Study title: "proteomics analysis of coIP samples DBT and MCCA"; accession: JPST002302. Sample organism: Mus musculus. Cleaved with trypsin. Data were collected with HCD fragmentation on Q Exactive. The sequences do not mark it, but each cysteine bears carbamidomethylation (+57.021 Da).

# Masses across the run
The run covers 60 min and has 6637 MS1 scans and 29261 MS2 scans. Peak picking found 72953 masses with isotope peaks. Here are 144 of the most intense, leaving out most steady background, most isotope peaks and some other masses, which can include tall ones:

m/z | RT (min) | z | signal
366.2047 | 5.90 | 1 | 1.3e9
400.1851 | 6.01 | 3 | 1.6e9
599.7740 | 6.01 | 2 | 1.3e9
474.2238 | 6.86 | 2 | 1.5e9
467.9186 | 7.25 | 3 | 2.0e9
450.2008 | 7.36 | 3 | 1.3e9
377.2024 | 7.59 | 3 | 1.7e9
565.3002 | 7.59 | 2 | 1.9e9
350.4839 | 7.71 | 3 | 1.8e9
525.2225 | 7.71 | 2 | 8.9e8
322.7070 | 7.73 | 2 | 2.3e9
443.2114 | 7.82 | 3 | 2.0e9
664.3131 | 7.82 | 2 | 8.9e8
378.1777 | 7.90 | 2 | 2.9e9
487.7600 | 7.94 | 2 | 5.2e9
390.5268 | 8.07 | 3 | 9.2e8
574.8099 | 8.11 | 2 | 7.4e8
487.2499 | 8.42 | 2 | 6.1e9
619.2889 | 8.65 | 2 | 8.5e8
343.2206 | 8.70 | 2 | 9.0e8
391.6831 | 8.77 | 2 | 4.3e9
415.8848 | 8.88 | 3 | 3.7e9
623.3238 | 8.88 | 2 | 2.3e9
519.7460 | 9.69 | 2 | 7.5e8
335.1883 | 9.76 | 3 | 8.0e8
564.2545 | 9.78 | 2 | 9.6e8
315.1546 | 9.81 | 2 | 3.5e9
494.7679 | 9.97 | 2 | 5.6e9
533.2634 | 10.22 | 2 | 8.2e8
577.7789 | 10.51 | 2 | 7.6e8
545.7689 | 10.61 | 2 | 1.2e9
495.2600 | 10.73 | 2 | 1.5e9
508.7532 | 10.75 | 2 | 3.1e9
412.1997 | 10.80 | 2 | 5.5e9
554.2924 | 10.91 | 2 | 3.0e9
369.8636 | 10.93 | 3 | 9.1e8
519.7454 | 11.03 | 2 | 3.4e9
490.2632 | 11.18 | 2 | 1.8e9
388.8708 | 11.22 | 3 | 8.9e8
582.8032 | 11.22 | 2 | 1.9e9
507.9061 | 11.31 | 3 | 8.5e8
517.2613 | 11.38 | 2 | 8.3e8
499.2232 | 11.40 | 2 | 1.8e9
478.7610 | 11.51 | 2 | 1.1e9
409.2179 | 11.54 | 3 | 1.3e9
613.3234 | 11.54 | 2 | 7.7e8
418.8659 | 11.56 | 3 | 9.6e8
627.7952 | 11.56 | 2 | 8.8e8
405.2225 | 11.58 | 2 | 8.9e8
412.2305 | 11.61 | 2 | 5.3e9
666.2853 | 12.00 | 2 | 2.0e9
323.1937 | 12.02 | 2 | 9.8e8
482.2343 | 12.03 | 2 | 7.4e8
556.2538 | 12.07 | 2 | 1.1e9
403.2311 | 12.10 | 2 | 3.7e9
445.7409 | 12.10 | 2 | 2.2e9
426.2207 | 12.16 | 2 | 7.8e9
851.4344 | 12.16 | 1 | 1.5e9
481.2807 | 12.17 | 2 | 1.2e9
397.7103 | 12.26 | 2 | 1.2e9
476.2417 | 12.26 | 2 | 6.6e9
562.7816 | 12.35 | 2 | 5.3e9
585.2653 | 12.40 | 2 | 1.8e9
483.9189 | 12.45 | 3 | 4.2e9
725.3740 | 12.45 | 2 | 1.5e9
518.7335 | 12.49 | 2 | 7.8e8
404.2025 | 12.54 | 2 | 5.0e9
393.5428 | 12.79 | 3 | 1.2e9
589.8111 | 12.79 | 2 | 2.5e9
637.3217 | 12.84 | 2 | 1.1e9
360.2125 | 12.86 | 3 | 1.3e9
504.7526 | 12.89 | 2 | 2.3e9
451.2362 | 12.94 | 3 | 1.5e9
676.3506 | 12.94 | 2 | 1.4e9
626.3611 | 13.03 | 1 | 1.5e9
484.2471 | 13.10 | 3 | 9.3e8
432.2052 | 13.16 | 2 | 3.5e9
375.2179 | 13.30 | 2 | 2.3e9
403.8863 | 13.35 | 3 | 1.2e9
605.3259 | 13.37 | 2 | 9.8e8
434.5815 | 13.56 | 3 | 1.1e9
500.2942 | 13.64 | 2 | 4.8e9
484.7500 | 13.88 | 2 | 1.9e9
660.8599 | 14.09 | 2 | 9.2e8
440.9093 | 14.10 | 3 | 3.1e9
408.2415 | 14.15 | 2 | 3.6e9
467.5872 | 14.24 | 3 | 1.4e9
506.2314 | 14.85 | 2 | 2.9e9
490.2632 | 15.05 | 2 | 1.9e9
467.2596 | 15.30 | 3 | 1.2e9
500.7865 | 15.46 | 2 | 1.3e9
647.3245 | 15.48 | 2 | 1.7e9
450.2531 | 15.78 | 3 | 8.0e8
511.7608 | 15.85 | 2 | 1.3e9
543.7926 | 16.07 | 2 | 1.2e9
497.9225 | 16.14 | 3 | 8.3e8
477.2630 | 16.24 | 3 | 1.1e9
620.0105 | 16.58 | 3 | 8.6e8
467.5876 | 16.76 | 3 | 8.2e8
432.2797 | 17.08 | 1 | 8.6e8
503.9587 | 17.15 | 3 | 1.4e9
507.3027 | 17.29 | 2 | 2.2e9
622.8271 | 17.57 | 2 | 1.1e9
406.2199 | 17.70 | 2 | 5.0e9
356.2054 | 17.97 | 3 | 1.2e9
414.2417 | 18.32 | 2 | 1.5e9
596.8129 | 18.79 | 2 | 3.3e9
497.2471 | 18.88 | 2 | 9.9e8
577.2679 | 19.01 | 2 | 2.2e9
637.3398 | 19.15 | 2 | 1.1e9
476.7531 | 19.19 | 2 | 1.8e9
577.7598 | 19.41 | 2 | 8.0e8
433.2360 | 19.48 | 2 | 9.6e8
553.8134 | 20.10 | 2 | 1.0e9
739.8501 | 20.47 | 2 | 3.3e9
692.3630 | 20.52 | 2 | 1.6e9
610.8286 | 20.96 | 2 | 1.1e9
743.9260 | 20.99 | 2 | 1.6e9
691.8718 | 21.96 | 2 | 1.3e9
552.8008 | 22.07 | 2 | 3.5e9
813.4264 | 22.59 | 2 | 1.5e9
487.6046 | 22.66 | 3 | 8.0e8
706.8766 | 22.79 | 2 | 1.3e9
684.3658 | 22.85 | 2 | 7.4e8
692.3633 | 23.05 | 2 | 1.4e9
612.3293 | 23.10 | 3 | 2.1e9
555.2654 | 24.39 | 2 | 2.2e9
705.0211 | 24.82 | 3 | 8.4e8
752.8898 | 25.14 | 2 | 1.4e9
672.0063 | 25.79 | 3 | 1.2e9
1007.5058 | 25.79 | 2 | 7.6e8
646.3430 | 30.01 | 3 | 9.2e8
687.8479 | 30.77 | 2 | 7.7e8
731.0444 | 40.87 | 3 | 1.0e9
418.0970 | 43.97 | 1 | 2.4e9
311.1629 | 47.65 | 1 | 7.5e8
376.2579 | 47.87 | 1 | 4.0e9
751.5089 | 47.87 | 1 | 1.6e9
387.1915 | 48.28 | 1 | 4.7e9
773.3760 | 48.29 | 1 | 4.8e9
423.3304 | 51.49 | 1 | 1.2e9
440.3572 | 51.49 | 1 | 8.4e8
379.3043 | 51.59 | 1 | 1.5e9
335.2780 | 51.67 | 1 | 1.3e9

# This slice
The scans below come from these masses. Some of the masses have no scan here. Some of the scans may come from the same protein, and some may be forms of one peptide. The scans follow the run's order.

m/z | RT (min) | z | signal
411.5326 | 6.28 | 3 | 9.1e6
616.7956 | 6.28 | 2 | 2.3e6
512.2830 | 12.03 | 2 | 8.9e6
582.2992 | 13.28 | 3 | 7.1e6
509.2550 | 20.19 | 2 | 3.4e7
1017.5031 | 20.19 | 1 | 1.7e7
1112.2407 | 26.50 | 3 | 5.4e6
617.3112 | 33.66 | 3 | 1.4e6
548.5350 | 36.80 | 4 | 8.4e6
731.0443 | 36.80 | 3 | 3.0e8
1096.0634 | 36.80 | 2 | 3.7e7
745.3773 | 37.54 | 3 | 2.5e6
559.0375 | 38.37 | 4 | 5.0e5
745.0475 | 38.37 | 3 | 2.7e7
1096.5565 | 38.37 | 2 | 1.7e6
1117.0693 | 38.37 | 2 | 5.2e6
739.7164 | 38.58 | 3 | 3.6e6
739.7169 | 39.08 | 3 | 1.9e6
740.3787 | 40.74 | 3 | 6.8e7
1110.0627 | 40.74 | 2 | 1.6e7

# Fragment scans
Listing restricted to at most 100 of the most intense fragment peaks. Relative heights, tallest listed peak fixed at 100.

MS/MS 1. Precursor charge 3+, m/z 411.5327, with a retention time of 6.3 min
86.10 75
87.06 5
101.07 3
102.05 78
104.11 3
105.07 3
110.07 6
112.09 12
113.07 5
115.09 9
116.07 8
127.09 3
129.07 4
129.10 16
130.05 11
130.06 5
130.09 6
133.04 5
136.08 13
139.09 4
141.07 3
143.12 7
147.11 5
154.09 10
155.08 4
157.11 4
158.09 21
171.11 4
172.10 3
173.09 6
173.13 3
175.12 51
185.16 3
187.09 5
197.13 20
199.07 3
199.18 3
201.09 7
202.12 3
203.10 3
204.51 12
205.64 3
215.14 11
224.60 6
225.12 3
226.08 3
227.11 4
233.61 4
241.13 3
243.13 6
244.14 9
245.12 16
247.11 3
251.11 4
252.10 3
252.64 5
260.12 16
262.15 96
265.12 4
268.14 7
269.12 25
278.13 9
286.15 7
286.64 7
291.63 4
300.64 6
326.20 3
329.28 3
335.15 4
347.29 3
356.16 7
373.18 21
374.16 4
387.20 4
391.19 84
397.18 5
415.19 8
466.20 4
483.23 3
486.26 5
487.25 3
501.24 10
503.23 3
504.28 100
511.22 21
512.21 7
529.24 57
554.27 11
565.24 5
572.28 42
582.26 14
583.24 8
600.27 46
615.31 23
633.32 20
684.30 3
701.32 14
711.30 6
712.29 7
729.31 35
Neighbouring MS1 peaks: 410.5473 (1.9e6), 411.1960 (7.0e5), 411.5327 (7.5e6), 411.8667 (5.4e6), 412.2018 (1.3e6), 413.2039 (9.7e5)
Candidate sequences:
1. ERENAELESR (prob. 0.99)
Ion assignments: 175.12 [y1]; 262.15 [y2]; 391.19 [y3]; 504.28 [y4]; 252.64 [y4++]; 633.32 [y5]; 286.15 [b2]; 415.19 [b3]; 529.24 [b4]; 265.12 [b4++]; 600.27 [b5]; 300.64 [b5++]; 729.31 [b6]; 157.11 [y1-H2O]; 158.09 [y1-NH3]; 244.14 [y2-H2O]; 245.12 [y2-NH3]; 373.18 [y3-H2O]; 374.16 [y3-NH3]; 187.09 [y3-H2O++]; 486.26 [y4-H2O]; 487.25 [y4-NH3]; 615.31 [y5-H2O]; 268.14 [b2-H2O]; 269.12 [b2-NH3]; 397.18 [b3-H2O]; 511.22 [b4-H2O]; 512.21 [b4-NH3]; 582.26 [b5-H2O]; 583.24 [b5-NH3]; 291.63 [b5-H2O++]; 711.30 [b6-H2O]; 712.29 [b6-NH3]; 356.16 [b6-H2O++]; 102.05 [a1]; 387.20 [a3]; 501.24 [a4]; 572.28 [a5]; 701.32 [a6]; 173.09 [int. AE-CO]; 201.09 [int. AE]; 215.14 [int. EL-CO]; 225.12 [int. EL-H2O]; 243.13 [int. EL]; 86.10 [imm(L/I)]; 87.06 [imm(N)]; 112.09 [imm(R-NH3)]

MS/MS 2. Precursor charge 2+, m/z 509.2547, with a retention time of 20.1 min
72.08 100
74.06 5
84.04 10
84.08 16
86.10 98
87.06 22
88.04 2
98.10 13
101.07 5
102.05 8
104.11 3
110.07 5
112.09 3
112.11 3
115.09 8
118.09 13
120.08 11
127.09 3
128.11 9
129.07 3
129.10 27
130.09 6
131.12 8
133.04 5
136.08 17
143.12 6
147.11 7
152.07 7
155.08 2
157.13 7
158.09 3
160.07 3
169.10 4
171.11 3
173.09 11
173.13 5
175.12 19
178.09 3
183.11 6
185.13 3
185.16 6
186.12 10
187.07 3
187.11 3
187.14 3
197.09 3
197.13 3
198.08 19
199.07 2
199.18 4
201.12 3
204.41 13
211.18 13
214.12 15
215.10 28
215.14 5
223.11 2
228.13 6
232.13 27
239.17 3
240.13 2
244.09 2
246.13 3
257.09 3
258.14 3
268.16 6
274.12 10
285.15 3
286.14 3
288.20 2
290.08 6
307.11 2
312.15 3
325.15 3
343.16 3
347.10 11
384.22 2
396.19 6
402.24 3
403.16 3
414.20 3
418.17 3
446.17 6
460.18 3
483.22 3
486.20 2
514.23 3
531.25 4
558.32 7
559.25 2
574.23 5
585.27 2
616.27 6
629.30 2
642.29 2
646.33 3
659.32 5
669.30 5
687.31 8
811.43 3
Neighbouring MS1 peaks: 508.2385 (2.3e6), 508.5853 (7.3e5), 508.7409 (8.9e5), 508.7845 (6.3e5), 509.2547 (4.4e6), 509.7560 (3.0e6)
Candidate sequences:
1. LCEGVGAVNV (prob. 0.99)
Ion assignments: 118.09 [y1]; 232.13 [y2]; 558.32 [y6]; 274.12 [b2]; 403.16 [b3]; 460.18 [b4]; 559.25 [b5]; 616.27 [b6]; 687.31 [b7]; 214.12 [y2-H2O]; 215.10 [y2-NH3]; 384.22 [y4-H2O]; 669.30 [b7-H2O]; 246.13 [a2]; 531.25 [a5]; 659.32 [a7]; 228.13 [int. VGA]; 285.15 [int. AVN]; 286.14 [int. EGV]; 343.16 [int. EGVG]; 347.10 [int. CEG]; 446.17 [int. CEGV]; 72.08 [imm(V)]; 84.04 [imm(E-H2O)]; 86.10 [imm(L/I)]; 87.06 [imm(N)]; 102.05 [imm(E)]; 133.04 [imm(C(cam))]

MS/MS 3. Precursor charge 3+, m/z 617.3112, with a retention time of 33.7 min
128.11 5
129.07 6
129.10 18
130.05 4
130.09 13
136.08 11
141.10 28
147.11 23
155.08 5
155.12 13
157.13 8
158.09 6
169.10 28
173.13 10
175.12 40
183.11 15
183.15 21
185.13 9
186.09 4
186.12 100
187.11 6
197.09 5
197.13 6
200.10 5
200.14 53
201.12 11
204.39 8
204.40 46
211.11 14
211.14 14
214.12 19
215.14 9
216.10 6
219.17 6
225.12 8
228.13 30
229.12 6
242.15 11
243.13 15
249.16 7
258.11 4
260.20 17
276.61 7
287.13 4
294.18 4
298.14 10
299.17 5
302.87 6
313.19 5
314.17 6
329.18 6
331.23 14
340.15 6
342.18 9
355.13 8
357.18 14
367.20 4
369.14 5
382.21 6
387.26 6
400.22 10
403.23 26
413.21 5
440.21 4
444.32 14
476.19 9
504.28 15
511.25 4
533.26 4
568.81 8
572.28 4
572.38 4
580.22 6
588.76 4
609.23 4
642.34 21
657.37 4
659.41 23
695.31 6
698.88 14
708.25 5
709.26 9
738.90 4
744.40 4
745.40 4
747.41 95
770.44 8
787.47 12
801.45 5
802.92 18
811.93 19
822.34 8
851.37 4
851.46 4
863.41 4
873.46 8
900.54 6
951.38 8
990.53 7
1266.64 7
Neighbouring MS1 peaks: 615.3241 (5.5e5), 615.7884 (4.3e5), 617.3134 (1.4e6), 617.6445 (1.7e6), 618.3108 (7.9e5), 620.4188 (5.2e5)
Candidate sequences:
1. NVQALEIELQSQLALK, carrying an iron(III) ion in place of three protons (+52.911 Da) at an undetermined site (prob. 0.90)
Source protein: Keratin, type I cytoskeletal 10 (KRT10, P13645, Homo sapiens) (or a close relative), a common contaminant
Ion assignments: 147.11 [y1]; 260.20 [y2]; 331.23 [y3]; 444.32 [y4]; 572.38 [y5]; 659.41 [y6]; 787.47 [y7]; 900.54 [y8]; 214.12 [b2]; 342.18 [b3]; 413.21 [b4]; 708.25 [b6]; 129.10 [y1-H2O]; 130.09 [y1-NH3]; 770.44 [y7-NH3]; 197.09 [b2-NH3]; 186.12 [a2]; 299.17 [int. VQA]; 313.19 [int. QAL]; 329.18 [int. LQS]; 400.22 [int. SQLA]

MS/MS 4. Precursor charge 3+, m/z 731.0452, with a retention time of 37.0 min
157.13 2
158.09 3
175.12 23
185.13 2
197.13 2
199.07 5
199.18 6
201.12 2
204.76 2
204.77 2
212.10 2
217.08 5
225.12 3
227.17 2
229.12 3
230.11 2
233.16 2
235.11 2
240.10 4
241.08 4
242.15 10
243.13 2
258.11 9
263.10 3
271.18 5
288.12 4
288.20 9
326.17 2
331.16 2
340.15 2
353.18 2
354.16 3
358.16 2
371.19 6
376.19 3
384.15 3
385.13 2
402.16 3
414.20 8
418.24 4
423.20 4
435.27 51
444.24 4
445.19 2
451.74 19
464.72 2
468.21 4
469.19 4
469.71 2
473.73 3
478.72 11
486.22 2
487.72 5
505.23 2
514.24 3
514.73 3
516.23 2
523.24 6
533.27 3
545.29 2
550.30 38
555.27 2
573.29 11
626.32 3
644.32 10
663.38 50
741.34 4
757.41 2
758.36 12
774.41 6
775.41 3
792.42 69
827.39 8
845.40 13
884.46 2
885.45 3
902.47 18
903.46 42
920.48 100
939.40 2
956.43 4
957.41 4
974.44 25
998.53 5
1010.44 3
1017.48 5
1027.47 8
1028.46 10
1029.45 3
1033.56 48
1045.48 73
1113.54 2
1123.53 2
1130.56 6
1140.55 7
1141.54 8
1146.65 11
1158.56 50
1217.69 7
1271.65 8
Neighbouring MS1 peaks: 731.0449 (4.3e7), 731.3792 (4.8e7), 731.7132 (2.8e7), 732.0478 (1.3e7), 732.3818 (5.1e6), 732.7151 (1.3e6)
Candidate sequences:
1. KSDLEANSEALIQEIDFLR (prob. 0.99)
Ion assignments: 175.12 [y1]; 288.20 [y2]; 435.27 [y3]; 550.30 [y4]; 663.38 [y5]; 792.42 [y6]; 920.48 [y7]; 1033.56 [y8]; 1146.65 [y9]; 1217.69 [y10]; 331.16 [b3]; 444.24 [b4]; 573.29 [b5]; 644.32 [b6]; 758.36 [b7]; 845.40 [b8]; 423.20 [b8++]; 974.44 [b9]; 487.72 [b9++]; 1045.48 [b10]; 523.24 [b10++]; 1158.56 [b11]; 1271.65 [b12]; 158.09 [y1-NH3]; 271.18 [y2-NH3]; 418.24 [y3-NH3]; 533.27 [y4-NH3]; 902.47 [y7-H2O]; 903.46 [y7-NH3]; 451.74 [y7-H2O++]; 555.27 [b5-H2O]; 626.32 [b6-H2O]; 741.34 [b7-NH3]; 827.39 [b8-H2O]; 414.20 [b8-H2O++]; 956.43 [b9-H2O]; 957.41 [b9-NH3]; 478.72 [b9-H2O++]; 1027.47 [b10-H2O]; 1028.46 [b10-NH3]; 514.24 [b10-H2O++]; 514.73 [b10-NH3++]; 1140.55 [b11-H2O]; 1141.54 [b11-NH3]; 545.29 [a5]; 1017.48 [a10]; 1130.56 [a11]; 157.13 [int. AL-CO]; 185.13 [int. AL]; 199.07 [int. SE-H2O]; 199.18 [int. LI-CO]; 201.12 [int. DL-CO]; 217.08 [int. SE]; 225.12 [int. LE-H2O]; 227.17 [int. LI]; 229.12 [int. DL]; 230.11 [int. QE-CO]; 235.11 [int. DF-CO]; 240.10 [int. QE-H2O]; 242.15 [int. IQ]; 243.13 [int. LE]; 258.11 [int. QE]; 263.10 [int. DF]; 288.12 [int. SEA]; 340.15 [int. DLE-H2O]; 353.18 [int. IQE-H2O]; 358.16 [int. DLE]; 371.19 [int. IQE]; 376.19 [int. IDF]; 402.16 [int. EANS]; 445.19 [int. SDLE]; 486.22 [int. QEID]; 505.23 [int. EIDF]

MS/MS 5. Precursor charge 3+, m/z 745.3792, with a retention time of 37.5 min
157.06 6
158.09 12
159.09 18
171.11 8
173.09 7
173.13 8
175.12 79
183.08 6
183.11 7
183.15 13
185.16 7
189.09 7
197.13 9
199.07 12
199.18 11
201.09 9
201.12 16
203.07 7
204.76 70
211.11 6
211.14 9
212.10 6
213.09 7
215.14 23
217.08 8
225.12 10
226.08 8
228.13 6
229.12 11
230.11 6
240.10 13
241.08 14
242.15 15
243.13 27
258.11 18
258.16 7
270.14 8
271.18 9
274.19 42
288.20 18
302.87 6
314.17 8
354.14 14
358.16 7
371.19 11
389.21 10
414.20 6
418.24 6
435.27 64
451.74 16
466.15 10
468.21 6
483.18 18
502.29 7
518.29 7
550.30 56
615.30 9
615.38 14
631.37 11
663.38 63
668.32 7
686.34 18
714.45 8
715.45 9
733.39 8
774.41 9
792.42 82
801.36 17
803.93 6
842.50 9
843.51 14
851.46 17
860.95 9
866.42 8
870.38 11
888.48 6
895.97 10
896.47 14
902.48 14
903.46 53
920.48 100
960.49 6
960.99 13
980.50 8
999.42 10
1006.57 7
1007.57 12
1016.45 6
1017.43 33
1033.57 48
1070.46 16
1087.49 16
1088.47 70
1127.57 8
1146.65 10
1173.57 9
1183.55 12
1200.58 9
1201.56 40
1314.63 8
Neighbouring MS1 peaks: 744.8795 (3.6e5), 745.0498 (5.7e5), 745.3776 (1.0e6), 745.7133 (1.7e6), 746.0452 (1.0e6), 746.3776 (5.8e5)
Candidate sequences: no peptide assigned

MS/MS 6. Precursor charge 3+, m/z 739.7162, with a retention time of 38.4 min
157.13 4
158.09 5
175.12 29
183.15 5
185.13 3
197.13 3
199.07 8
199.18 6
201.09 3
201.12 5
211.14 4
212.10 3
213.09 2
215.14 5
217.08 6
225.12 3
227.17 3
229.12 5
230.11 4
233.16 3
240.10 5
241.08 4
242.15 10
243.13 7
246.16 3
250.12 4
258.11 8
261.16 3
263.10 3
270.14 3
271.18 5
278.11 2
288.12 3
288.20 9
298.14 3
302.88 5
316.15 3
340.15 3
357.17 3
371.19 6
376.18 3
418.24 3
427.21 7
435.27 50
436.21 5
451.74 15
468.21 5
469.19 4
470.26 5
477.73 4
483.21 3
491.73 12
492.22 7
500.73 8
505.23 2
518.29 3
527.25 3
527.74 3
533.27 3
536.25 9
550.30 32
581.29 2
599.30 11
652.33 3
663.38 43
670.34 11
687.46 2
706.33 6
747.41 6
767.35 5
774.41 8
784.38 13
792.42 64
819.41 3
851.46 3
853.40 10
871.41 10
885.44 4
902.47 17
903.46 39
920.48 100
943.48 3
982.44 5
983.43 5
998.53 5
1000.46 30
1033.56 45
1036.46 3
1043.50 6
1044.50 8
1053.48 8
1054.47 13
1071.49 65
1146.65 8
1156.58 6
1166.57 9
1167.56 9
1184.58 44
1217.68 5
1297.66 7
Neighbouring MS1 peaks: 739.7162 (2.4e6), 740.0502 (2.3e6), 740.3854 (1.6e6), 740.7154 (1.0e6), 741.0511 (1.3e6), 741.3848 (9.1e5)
Relative to scan 4, this peptide measures about 26.01 Da heavier. Shared peaks include that scan's y3, y4, y5, y6, y7, y8, y9 and y10. Moved by the same mass: that scan's b3 to 357.17, b4 to 470.26, b5 to 599.30, b6 to 670.34, b7 to 784.38.
Candidate sequences:
1. [Delta:H(2)C(2)]-KSDLEANSEALIQEIDFLR (prob. 0.90)
Ion assignments: 175.12 [y1]; 288.20 [y2]; 435.27 [y3]; 550.30 [y4]; 663.38 [y5]; 792.42 [y6]; 920.48 [y7]; 1033.56 [y8]; 1146.65 [y9]; 1217.68 [y10]; 242.15 [b2]; 357.17 [b3]; 470.26 [b4]; 599.30 [b5]; 670.34 [b6]; 784.38 [b7]; 871.41 [b8]; 436.21 [b8++]; 1000.46 [b9]; 500.73 [b9++]; 1071.49 [b10]; 536.25 [b10++]; 1184.58 [b11]; 1297.66 [b12]; 158.09 [y1-NH3]; 271.18 [y2-NH3]; 418.24 [y3-NH3]; 533.27 [y4-NH3]; 902.47 [y7-H2O]; 903.46 [y7-NH3]; 451.74 [y7-H2O++]; 225.12 [b2-NH3]; 340.15 [b3-NH3]; 581.29 [b5-H2O]; 652.33 [b6-H2O]; 767.35 [b7-NH3]; 853.40 [b8-H2O]; 427.21 [b8-H2O++]; 982.44 [b9-H2O]; 983.43 [b9-NH3]; 491.73 [b9-H2O++]; 492.22 [b9-NH3++]; 1053.48 [b10-H2O]; 1054.47 [b10-NH3]; 527.25 [b10-H2O++]; 527.74 [b10-NH3++]; 1166.57 [b11-H2O]; 1167.56 [b11-NH3]; 1043.50 [a10]; 1156.58 [a11]; 157.13 [int. AL-CO]; 185.13 [int. AL]; 199.07 [int. SE-H2O]; 199.18 [int. LI-CO]; 201.09 [int. EA]; 201.12 [int. DL-CO]; 215.14 [int. LE-CO]; 217.08 [int. SE]; 227.17 [int. LI]; 229.12 [int. DL]; 230.11 [int. QE-CO]; 233.16 [int. FL-CO]; 240.10 [int. QE-H2O]; 243.13 [int. LE]; 258.11 [int. QE]; 261.16 [int. FL]; 263.10 [int. DF]; 288.12 [int. SEA]; 298.14 [int. SDL-H2O]; 316.15 [int. SDL]; 371.19 [int. IQE]; 376.18 [int. IDF]; 505.23 [int. EIDF]; 1044.50 [a10 isotope]

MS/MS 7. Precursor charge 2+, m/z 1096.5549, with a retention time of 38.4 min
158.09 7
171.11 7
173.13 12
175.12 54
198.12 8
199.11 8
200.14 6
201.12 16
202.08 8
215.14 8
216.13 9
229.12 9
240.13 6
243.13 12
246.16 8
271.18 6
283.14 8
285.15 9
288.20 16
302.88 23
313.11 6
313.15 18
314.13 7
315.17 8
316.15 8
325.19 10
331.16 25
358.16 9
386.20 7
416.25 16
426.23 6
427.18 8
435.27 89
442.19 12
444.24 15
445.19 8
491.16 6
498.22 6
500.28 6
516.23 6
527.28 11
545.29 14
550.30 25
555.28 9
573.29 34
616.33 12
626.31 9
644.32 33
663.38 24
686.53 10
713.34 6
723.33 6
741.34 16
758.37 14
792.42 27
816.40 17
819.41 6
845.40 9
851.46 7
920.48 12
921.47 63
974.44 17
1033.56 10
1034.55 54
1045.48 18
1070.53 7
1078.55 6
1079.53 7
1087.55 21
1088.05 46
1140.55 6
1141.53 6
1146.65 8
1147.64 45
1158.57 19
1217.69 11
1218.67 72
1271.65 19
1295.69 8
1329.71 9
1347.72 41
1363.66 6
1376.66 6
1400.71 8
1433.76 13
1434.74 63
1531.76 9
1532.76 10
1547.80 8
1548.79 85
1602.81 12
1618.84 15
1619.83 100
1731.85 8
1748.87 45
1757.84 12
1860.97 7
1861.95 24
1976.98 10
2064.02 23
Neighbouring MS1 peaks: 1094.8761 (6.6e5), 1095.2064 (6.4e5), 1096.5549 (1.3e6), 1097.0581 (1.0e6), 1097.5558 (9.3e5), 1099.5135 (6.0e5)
Against scan 4, the neutral mass is about 0.98 Da heavier. Recurring here: scan 4's b11, b12, y1, y2, y3, y4, y5 and y6. Shifted by that mass: scan 4's y7 to 921.47, y8 to 1034.55, y9 to 1147.64, y10 to 1218.67.
Candidate sequences:
1. KSDLEANSEALIQ[Deamidated]EIDFLR (prob. 0.99)
Ion assignments: 175.12 [y1]; 288.20 [y2]; 435.27 [y3]; 550.30 [y4]; 663.38 [y5]; 792.42 [y6]; 921.47 [y7]; 1034.55 [y8]; 1147.64 [y9]; 1218.67 [y10]; 1347.72 [y11]; 1434.74 [y12]; 1548.79 [y13]; 1619.83 [y14]; 1748.87 [y15]; 1861.95 [y16]; 1976.98 [y17]; 2064.02 [y18]; 216.13 [b2]; 331.16 [b3]; 444.24 [b4]; 573.29 [b5]; 644.32 [b6]; 758.37 [b7]; 845.40 [b8]; 974.44 [b9]; 1045.48 [b10]; 1158.57 [b11]; 1271.65 [b12]; 1757.84 [b16]; 158.09 [y1-NH3]; 271.18 [y2-NH3]; 1329.71 [y11-H2O]; 1531.76 [y13-NH3]; 1602.81 [y14-NH3]; 1731.85 [y15-NH3]; 198.12 [b2-H2O]; 199.11 [b2-NH3]; 313.15 [b3-H2O]; 314.13 [b3-NH3]; 426.23 [b4-H2O]; 555.28 [b5-H2O]; 626.31 [b6-H2O]; 741.34 [b7-NH3]; 1140.55 [b11-H2O]; 1141.53 [b11-NH3]; 416.25 [a4]; 545.29 [a5]; 616.33 [a6]; 1087.55 [prec-H2O++]; 1088.05 [prec-NH3++]; 201.12 [int. DL-CO]; 202.08 [int. NS]; 215.14 [int. LE-CO]; 229.12 [int. DL]; 243.13 [int. LE]; 316.15 [int. SDL]; 358.16 [int. DLE]; 445.19 [int. SDLE]; 1532.76 [y13-NH3 isotope]

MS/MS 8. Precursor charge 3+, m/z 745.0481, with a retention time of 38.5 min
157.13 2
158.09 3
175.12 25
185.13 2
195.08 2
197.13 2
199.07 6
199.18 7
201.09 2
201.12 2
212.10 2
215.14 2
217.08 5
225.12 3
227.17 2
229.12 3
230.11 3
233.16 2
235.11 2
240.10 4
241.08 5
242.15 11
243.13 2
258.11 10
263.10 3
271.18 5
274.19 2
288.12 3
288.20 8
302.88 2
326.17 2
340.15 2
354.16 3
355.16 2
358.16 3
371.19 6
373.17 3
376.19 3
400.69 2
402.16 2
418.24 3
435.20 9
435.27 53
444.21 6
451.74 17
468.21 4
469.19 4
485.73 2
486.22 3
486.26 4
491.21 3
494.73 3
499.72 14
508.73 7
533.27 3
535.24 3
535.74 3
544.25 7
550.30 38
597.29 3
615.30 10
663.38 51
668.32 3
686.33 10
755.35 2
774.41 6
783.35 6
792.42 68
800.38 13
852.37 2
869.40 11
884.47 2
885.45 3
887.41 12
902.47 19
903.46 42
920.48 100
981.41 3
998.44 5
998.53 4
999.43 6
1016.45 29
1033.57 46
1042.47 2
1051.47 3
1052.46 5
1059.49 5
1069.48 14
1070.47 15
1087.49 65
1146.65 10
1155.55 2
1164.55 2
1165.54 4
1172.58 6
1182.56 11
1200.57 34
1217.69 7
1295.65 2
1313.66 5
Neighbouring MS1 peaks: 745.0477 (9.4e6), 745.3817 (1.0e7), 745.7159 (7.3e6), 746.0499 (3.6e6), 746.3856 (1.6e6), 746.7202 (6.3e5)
Against scan 4, the neutral mass is about 42.01 Da heavier. The peaks in common include scan 4's y3, y4, y5, y6, y7, y8, y9 and y10. Moved by the same mass: scan 4's b3 to 373.17, b4 to 486.26, b5 to 615.30, b6 to 686.33, b7 to 800.38.
Candidate sequences:
1. [Acetyl]-KSDLEANSEALIQEIDFLR (prob. 0.85)
Ion assignments: 175.12 [y1]; 288.20 [y2]; 435.27 [y3]; 550.30 [y4]; 663.38 [y5]; 792.42 [y6]; 920.48 [y7]; 1033.57 [y8]; 1146.65 [y9]; 1217.69 [y10]; 373.17 [b3]; 486.26 [b4]; 615.30 [b5]; 686.33 [b6]; 800.38 [b7]; 400.69 [b7++]; 887.41 [b8]; 444.21 [b8++]; 1016.45 [b9]; 508.73 [b9++]; 1087.49 [b10]; 544.25 [b10++]; 1200.57 [b11]; 1313.66 [b12]; 158.09 [y1-NH3]; 271.18 [y2-NH3]; 418.24 [y3-NH3]; 533.27 [y4-NH3]; 902.47 [y7-H2O]; 903.46 [y7-NH3]; 451.74 [y7-H2O++]; 355.16 [b3-H2O]; 597.29 [b5-H2O]; 668.32 [b6-H2O]; 783.35 [b7-NH3]; 869.40 [b8-H2O]; 435.20 [b8-H2O++]; 998.44 [b9-H2O]; 999.43 [b9-NH3]; 499.72 [b9-H2O++]; 1069.48 [b10-H2O]; 1070.47 [b10-NH3]; 535.24 [b10-H2O++]; 535.74 [b10-NH3++]; 1182.56 [b11-H2O]; 1295.65 [b12-H2O]; 1059.49 [a10]; 1172.58 [a11]; 157.13 [int. AL-CO]; 185.13 [int. AL]; 199.07 [int. SE-H2O]; 199.18 [int. LI-CO]; 201.09 [int. EA]; 201.12 [int. DL-CO]; 215.14 [int. LE-CO]; 217.08 [int. SE]; 225.12 [int. LE-H2O]; 227.17 [int. LI]; 229.12 [int. DL]; 230.11 [int. QE-CO]; 235.11 [int. DF-CO]; 240.10 [int. QE-H2O]; 242.15 [int. IQ]; 243.13 [int. LE]; 258.11 [int. QE]; 263.10 [int. DF]; 288.12 [int. SEA]; 340.15 [int. DLE-H2O]; 358.16 [int. DLE]; 371.19 [int. IQE]; 376.19 [int. IDF]; 402.16 [int. EANS]; 486.22 [int. QEID]

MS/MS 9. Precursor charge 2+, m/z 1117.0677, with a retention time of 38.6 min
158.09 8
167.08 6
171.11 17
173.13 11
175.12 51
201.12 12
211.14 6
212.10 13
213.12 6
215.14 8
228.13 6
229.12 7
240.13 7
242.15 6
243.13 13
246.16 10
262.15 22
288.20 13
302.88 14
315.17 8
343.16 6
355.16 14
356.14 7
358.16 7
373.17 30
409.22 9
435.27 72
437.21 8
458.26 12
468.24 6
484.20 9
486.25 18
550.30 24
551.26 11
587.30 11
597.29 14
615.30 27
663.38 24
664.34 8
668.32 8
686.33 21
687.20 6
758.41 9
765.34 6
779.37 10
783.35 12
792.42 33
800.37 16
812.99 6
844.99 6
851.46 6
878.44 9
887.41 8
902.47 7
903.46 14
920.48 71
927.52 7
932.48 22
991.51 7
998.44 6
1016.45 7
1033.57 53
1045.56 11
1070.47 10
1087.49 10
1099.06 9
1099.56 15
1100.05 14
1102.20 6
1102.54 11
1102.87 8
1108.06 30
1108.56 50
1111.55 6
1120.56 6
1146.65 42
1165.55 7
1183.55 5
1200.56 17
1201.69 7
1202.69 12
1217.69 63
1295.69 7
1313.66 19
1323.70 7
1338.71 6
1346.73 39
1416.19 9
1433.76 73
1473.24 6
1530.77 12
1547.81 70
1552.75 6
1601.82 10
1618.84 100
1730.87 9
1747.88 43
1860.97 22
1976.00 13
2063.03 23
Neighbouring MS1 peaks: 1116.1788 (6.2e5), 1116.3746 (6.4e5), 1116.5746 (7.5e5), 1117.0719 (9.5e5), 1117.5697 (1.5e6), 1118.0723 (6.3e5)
Same neutral mass as scan 8, in a different charge state and at about the same time. The peaks in common include that scan's y3, y4, y5, y6, y7, y8, y9 and y10.
Candidate sequences:
1. [Acetyl]-KSDLEANSEALIQEIDFLR (prob. 0.90)
Ion assignments: 175.12 [y1]; 288.20 [y2]; 435.27 [y3]; 550.30 [y4]; 663.38 [y5]; 792.42 [y6]; 920.48 [y7]; 1033.57 [y8]; 1146.65 [y9]; 1217.69 [y10]; 1346.73 [y11]; 1433.76 [y12]; 1547.81 [y13]; 1618.84 [y14]; 1747.88 [y15]; 1860.97 [y16]; 1976.00 [y17]; 2063.03 [y18]; 171.11 [b1]; 373.17 [b3]; 486.25 [b4]; 615.30 [b5]; 686.33 [b6]; 800.37 [b7]; 887.41 [b8]; 1016.45 [b9]; 1087.49 [b10]; 1200.56 [b11]; 1313.66 [b12]; 158.09 [y1-NH3]; 902.47 [y7-H2O]; 903.46 [y7-NH3]; 1530.77 [y13-NH3]; 1601.82 [y14-NH3]; 240.13 [b2-H2O]; 355.16 [b3-H2O]; 356.14 [b3-NH3]; 468.24 [b4-H2O]; 597.29 [b5-H2O]; 668.32 [b6-H2O]; 783.35 [b7-NH3]; 998.44 [b9-H2O]; 1070.47 [b10-NH3]; 1183.55 [b11-NH3]; 1552.75 [b14-H2O]; 458.26 [a4]; 587.30 [a5]; 1108.06 [prec-H2O++]; 1108.56 [prec-NH3++]; 201.12 [int. DL-CO]; 215.14 [int. LE-CO]; 229.12 [int. DL]; 242.15 [int. IQ]; 243.13 [int. LE]; 358.16 [int. DLE]

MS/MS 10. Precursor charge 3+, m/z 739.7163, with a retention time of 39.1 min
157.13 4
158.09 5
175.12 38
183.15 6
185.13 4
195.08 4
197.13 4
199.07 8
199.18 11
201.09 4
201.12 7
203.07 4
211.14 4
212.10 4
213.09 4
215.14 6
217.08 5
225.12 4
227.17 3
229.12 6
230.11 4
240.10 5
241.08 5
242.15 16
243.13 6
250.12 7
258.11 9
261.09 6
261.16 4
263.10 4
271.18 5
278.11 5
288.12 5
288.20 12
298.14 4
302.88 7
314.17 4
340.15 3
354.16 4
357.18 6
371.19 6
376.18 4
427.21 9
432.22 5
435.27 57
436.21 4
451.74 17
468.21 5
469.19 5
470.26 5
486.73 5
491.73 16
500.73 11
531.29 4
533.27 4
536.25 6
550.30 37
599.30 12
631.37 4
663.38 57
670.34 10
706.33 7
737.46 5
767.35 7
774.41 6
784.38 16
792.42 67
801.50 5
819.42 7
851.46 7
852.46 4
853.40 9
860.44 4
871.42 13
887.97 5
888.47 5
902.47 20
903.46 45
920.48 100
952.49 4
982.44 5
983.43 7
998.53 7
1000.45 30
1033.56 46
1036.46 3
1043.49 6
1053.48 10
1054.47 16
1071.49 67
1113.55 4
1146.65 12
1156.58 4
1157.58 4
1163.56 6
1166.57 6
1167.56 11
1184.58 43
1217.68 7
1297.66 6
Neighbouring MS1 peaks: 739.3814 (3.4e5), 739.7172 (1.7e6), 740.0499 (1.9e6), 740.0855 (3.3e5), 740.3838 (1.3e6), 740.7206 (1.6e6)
Same precursor as scan 6. The peaks in common include that scan's y3, y4, y5, y6, y7, y8, y9 and y10.
Candidate sequences:
1. [Delta:H(2)C(2)]-KSDLEANSEALIQEIDFLR (prob. 0.90)
Ion assignments: 175.12 [y1]; 288.20 [y2]; 435.27 [y3]; 550.30 [y4]; 663.38 [y5]; 792.42 [y6]; 920.48 [y7]; 1033.56 [y8]; 1146.65 [y9]; 1217.68 [y10]; 242.15 [b2]; 357.18 [b3]; 470.26 [b4]; 599.30 [b5]; 670.34 [b6]; 784.38 [b7]; 871.42 [b8]; 436.21 [b8++]; 1000.45 [b9]; 500.73 [b9++]; 1071.49 [b10]; 536.25 [b10++]; 1184.58 [b11]; 1297.66 [b12]; 158.09 [y1-NH3]; 271.18 [y2-NH3]; 533.27 [y4-NH3]; 902.47 [y7-H2O]; 903.46 [y7-NH3]; 451.74 [y7-H2O++]; 225.12 [b2-NH3]; 340.15 [b3-NH3]; 767.35 [b7-NH3]; 853.40 [b8-H2O]; 427.21 [b8-H2O++]; 982.44 [b9-H2O]; 983.43 [b9-NH3]; 491.73 [b9-H2O++]; 1053.48 [b10-H2O]; 1054.47 [b10-NH3]; 1166.57 [b11-H2O]; 1167.56 [b11-NH3]; 1043.49 [a10]; 1156.58 [a11]; 157.13 [int. AL-CO]; 185.13 [int. AL]; 199.07 [int. SE-H2O]; 199.18 [int. LI-CO]; 201.09 [int. EA]; 201.12 [int. DL-CO]; 203.07 [int. SD]; 215.14 [int. LE-CO]; 217.08 [int. SE]; 227.17 [int. LI]; 229.12 [int. DL]; 230.11 [int. QE-CO]; 240.10 [int. QE-H2O]; 243.13 [int. LE]; 258.11 [int. QE]; 261.16 [int. FL]; 263.10 [int. DF]; 288.12 [int. SEA]; 314.17 [int. LEA]; 371.19 [int. IQE]; 376.18 [int. IDF]; 1157.58 [a11 isotope]

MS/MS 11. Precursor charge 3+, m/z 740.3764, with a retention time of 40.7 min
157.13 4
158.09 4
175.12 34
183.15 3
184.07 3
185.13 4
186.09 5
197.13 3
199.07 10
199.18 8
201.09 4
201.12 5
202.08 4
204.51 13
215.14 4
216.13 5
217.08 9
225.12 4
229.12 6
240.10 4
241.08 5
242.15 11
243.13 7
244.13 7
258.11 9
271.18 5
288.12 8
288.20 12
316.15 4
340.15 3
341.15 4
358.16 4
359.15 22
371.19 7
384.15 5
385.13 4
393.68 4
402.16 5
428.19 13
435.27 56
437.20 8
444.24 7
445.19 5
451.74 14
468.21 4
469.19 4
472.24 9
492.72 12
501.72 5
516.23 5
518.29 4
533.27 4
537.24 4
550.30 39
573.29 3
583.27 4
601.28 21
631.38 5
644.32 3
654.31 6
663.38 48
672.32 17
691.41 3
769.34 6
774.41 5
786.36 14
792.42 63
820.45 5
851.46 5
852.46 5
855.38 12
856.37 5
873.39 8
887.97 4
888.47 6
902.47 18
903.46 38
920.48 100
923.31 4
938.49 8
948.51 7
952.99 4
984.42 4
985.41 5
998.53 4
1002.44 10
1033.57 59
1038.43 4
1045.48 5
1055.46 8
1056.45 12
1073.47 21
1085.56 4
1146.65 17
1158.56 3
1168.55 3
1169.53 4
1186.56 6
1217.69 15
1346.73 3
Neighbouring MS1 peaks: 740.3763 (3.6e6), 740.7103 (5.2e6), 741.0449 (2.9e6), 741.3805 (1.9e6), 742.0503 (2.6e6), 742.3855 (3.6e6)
Against scan 4, the neutral mass is about 27.99 Da heavier. Shared peaks include scan 4's y3, y4, y5, y6, y7, y8, y9 and y10. Shifted by that mass: scan 4's b3 to 359.15, b4 to 472.24, b5 to 601.28, b6 to 672.32, b7 to 786.36.
Candidate sequences:
1. [Formyl]-KSDLEANSEALIQEIDFLR (prob. 0.85)
Ion assignments: 175.12 [y1]; 288.20 [y2]; 435.27 [y3]; 550.30 [y4]; 663.38 [y5]; 792.42 [y6]; 920.48 [y7]; 1033.57 [y8]; 1146.65 [y9]; 1217.69 [y10]; 1346.73 [y11]; 244.13 [b2]; 359.15 [b3]; 472.24 [b4]; 601.28 [b5]; 672.32 [b6]; 786.36 [b7]; 393.68 [b7++]; 873.39 [b8]; 437.20 [b8++]; 1002.44 [b9]; 501.72 [b9++]; 1073.47 [b10]; 537.24 [b10++]; 1186.56 [b11]; 158.09 [y1-NH3]; 271.18 [y2-NH3]; 533.27 [y4-NH3]; 902.47 [y7-H2O]; 903.46 [y7-NH3]; 451.74 [y7-H2O++]; 341.15 [b3-H2O]; 583.27 [b5-H2O]; 654.31 [b6-H2O]; 769.34 [b7-NH3]; 855.38 [b8-H2O]; 856.37 [b8-NH3]; 428.19 [b8-H2O++]; 984.42 [b9-H2O]; 985.41 [b9-NH3]; 492.72 [b9-H2O++]; 1055.46 [b10-H2O]; 1056.45 [b10-NH3]; 1168.55 [b11-H2O]; 1169.53 [b11-NH3]; 216.13 [a2]; 444.24 [a4]; 573.29 [a5]; 644.32 [a6]; 1045.48 [a10]; 1158.56 [a11]; 157.13 [int. AL-CO]; 184.07 [int. NS-H2O]; 185.13 [int. AL]; 186.09 [int. AN]; 199.07 [int. SE-H2O]; 201.09 [int. EA]; 201.12 [int. DL-CO]; 202.08 [int. NS]; 215.14 [int. LE-CO]; 217.08 [int. SE]; 225.12 [int. LE-H2O]; 229.12 [int. DL]; 240.10 [int. QE-H2O]; 242.15 [int. IQ]; 243.13 [int. LE]; 258.11 [int. QE]; 288.12 [int. SEA]; 316.15 [int. SDL]; 340.15 [int. DLE-H2O]; 358.16 [int. DLE]; 371.19 [int. IQE]; 402.16 [int. EANS]; 445.19 [int. SDLE]

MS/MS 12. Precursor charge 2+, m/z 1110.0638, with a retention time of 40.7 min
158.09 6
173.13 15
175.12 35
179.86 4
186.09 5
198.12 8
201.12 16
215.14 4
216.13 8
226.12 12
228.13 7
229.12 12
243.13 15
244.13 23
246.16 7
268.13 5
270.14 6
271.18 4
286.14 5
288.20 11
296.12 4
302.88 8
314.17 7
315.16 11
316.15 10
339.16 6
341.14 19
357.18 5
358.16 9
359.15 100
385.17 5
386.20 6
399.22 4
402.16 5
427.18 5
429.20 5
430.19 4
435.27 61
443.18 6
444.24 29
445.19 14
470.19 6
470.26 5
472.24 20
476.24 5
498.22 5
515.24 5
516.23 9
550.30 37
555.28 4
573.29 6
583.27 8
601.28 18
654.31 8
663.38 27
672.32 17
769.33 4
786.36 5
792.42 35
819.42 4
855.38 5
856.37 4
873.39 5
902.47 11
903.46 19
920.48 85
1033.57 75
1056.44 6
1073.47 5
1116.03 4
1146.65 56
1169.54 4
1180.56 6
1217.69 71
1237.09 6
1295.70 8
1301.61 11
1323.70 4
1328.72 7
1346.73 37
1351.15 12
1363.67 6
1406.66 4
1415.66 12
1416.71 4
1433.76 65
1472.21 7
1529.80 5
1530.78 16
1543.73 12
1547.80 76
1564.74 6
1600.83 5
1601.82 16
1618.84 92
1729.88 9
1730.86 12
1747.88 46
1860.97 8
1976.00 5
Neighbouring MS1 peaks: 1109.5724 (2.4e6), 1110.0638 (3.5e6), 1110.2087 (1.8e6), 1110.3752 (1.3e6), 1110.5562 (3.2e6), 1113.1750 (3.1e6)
The same neutral mass as scan 11, at another charge and at about the same time. A modification may sit on another residue here, which would move the fragments between the two sites. The peaks in common include scan 11's y4, y5, y6, y7, y8, y9, y10 and y11.
Candidate sequences:
1. K[Formyl]SDLEANSEALIQEIDFLR (prob. 0.85)
Ion assignments: 175.12 [y1]; 288.20 [y2]; 435.27 [y3]; 550.30 [y4]; 663.38 [y5]; 792.42 [y6]; 920.48 [y7]; 1033.57 [y8]; 1146.65 [y9]; 1217.69 [y10]; 1346.73 [y11]; 1433.76 [y12]; 1547.80 [y13]; 1618.84 [y14]; 1747.88 [y15]; 1860.97 [y16]; 1976.00 [y17]; 244.13 [b2]; 359.15 [b3]; 472.24 [b4]; 601.28 [b5]; 672.32 [b6]; 786.36 [b7]; 873.39 [b8]; 1073.47 [b10]; 158.09 [y1-NH3]; 271.18 [y2-NH3]; 902.47 [y7-H2O]; 903.46 [y7-NH3]; 1328.72 [y11-H2O]; 1529.80 [y13-H2O]; 1530.78 [y13-NH3]; 1600.83 [y14-H2O]; 1601.82 [y14-NH3]; 1729.88 [y15-H2O]; 1730.86 [y15-NH3]; 226.12 [b2-H2O]; 341.14 [b3-H2O]; 583.27 [b5-H2O]; 654.31 [b6-H2O]; 769.33 [b7-NH3]; 855.38 [b8-H2O]; 856.37 [b8-NH3]; 1056.44 [b10-NH3]; 1169.54 [b11-NH3]; 216.13 [a2]; 444.24 [a4]; 573.29 [a5]; 186.09 [int. AN]; 201.12 [int. DL-CO]; 215.14 [int. LE-CO]; 229.12 [int. DL]; 243.13 [int. LE]; 314.17 [int. LEA]; 316.15 [int. SDL]; 358.16 [int. DLE]; 402.16 [int. EANS]; 429.20 [int. DLEA]; 445.19 [int. SDLE]

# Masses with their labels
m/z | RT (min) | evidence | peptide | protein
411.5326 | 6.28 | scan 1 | ERENAELESR | -
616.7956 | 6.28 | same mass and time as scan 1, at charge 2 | ERENAELESR | -
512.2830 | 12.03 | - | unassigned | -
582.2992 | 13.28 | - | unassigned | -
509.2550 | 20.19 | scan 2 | LCEGVGAVNV | -
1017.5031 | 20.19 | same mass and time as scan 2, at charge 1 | LCEGVGAVNV | -
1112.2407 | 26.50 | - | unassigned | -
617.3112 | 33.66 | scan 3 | NVQALEIELQSQLALK, carrying an iron(III) ion in place of three protons (+52.911 Da) at an undetermined site | KRT10 of Homo sapiens (or a close relative), a contaminant
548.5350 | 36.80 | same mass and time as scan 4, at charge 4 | KSDLEANSEALIQEIDFLR | -
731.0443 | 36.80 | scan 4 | KSDLEANSEALIQEIDFLR | -
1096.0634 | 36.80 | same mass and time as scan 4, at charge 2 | KSDLEANSEALIQEIDFLR | -
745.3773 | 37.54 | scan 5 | unassigned | -
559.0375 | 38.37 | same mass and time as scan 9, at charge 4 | [Acetyl]-KSDLEANSEALIQEIDFLR | -
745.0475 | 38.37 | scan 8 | [Acetyl]-KSDLEANSEALIQEIDFLR | -
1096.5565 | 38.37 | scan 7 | KSDLEANSEALIQ[Deamidated]EIDFLR | -
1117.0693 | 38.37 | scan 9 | [Acetyl]-KSDLEANSEALIQEIDFLR | -
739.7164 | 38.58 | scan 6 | [Delta:H(2)C(2)]-KSDLEANSEALIQEIDFLR | -
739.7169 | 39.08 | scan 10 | [Delta:H(2)C(2)]-KSDLEANSEALIQEIDFLR | -
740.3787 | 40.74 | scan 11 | [Formyl]-KSDLEANSEALIQEIDFLR | -
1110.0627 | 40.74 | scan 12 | K[Formyl]SDLEANSEALIQEIDFLR | -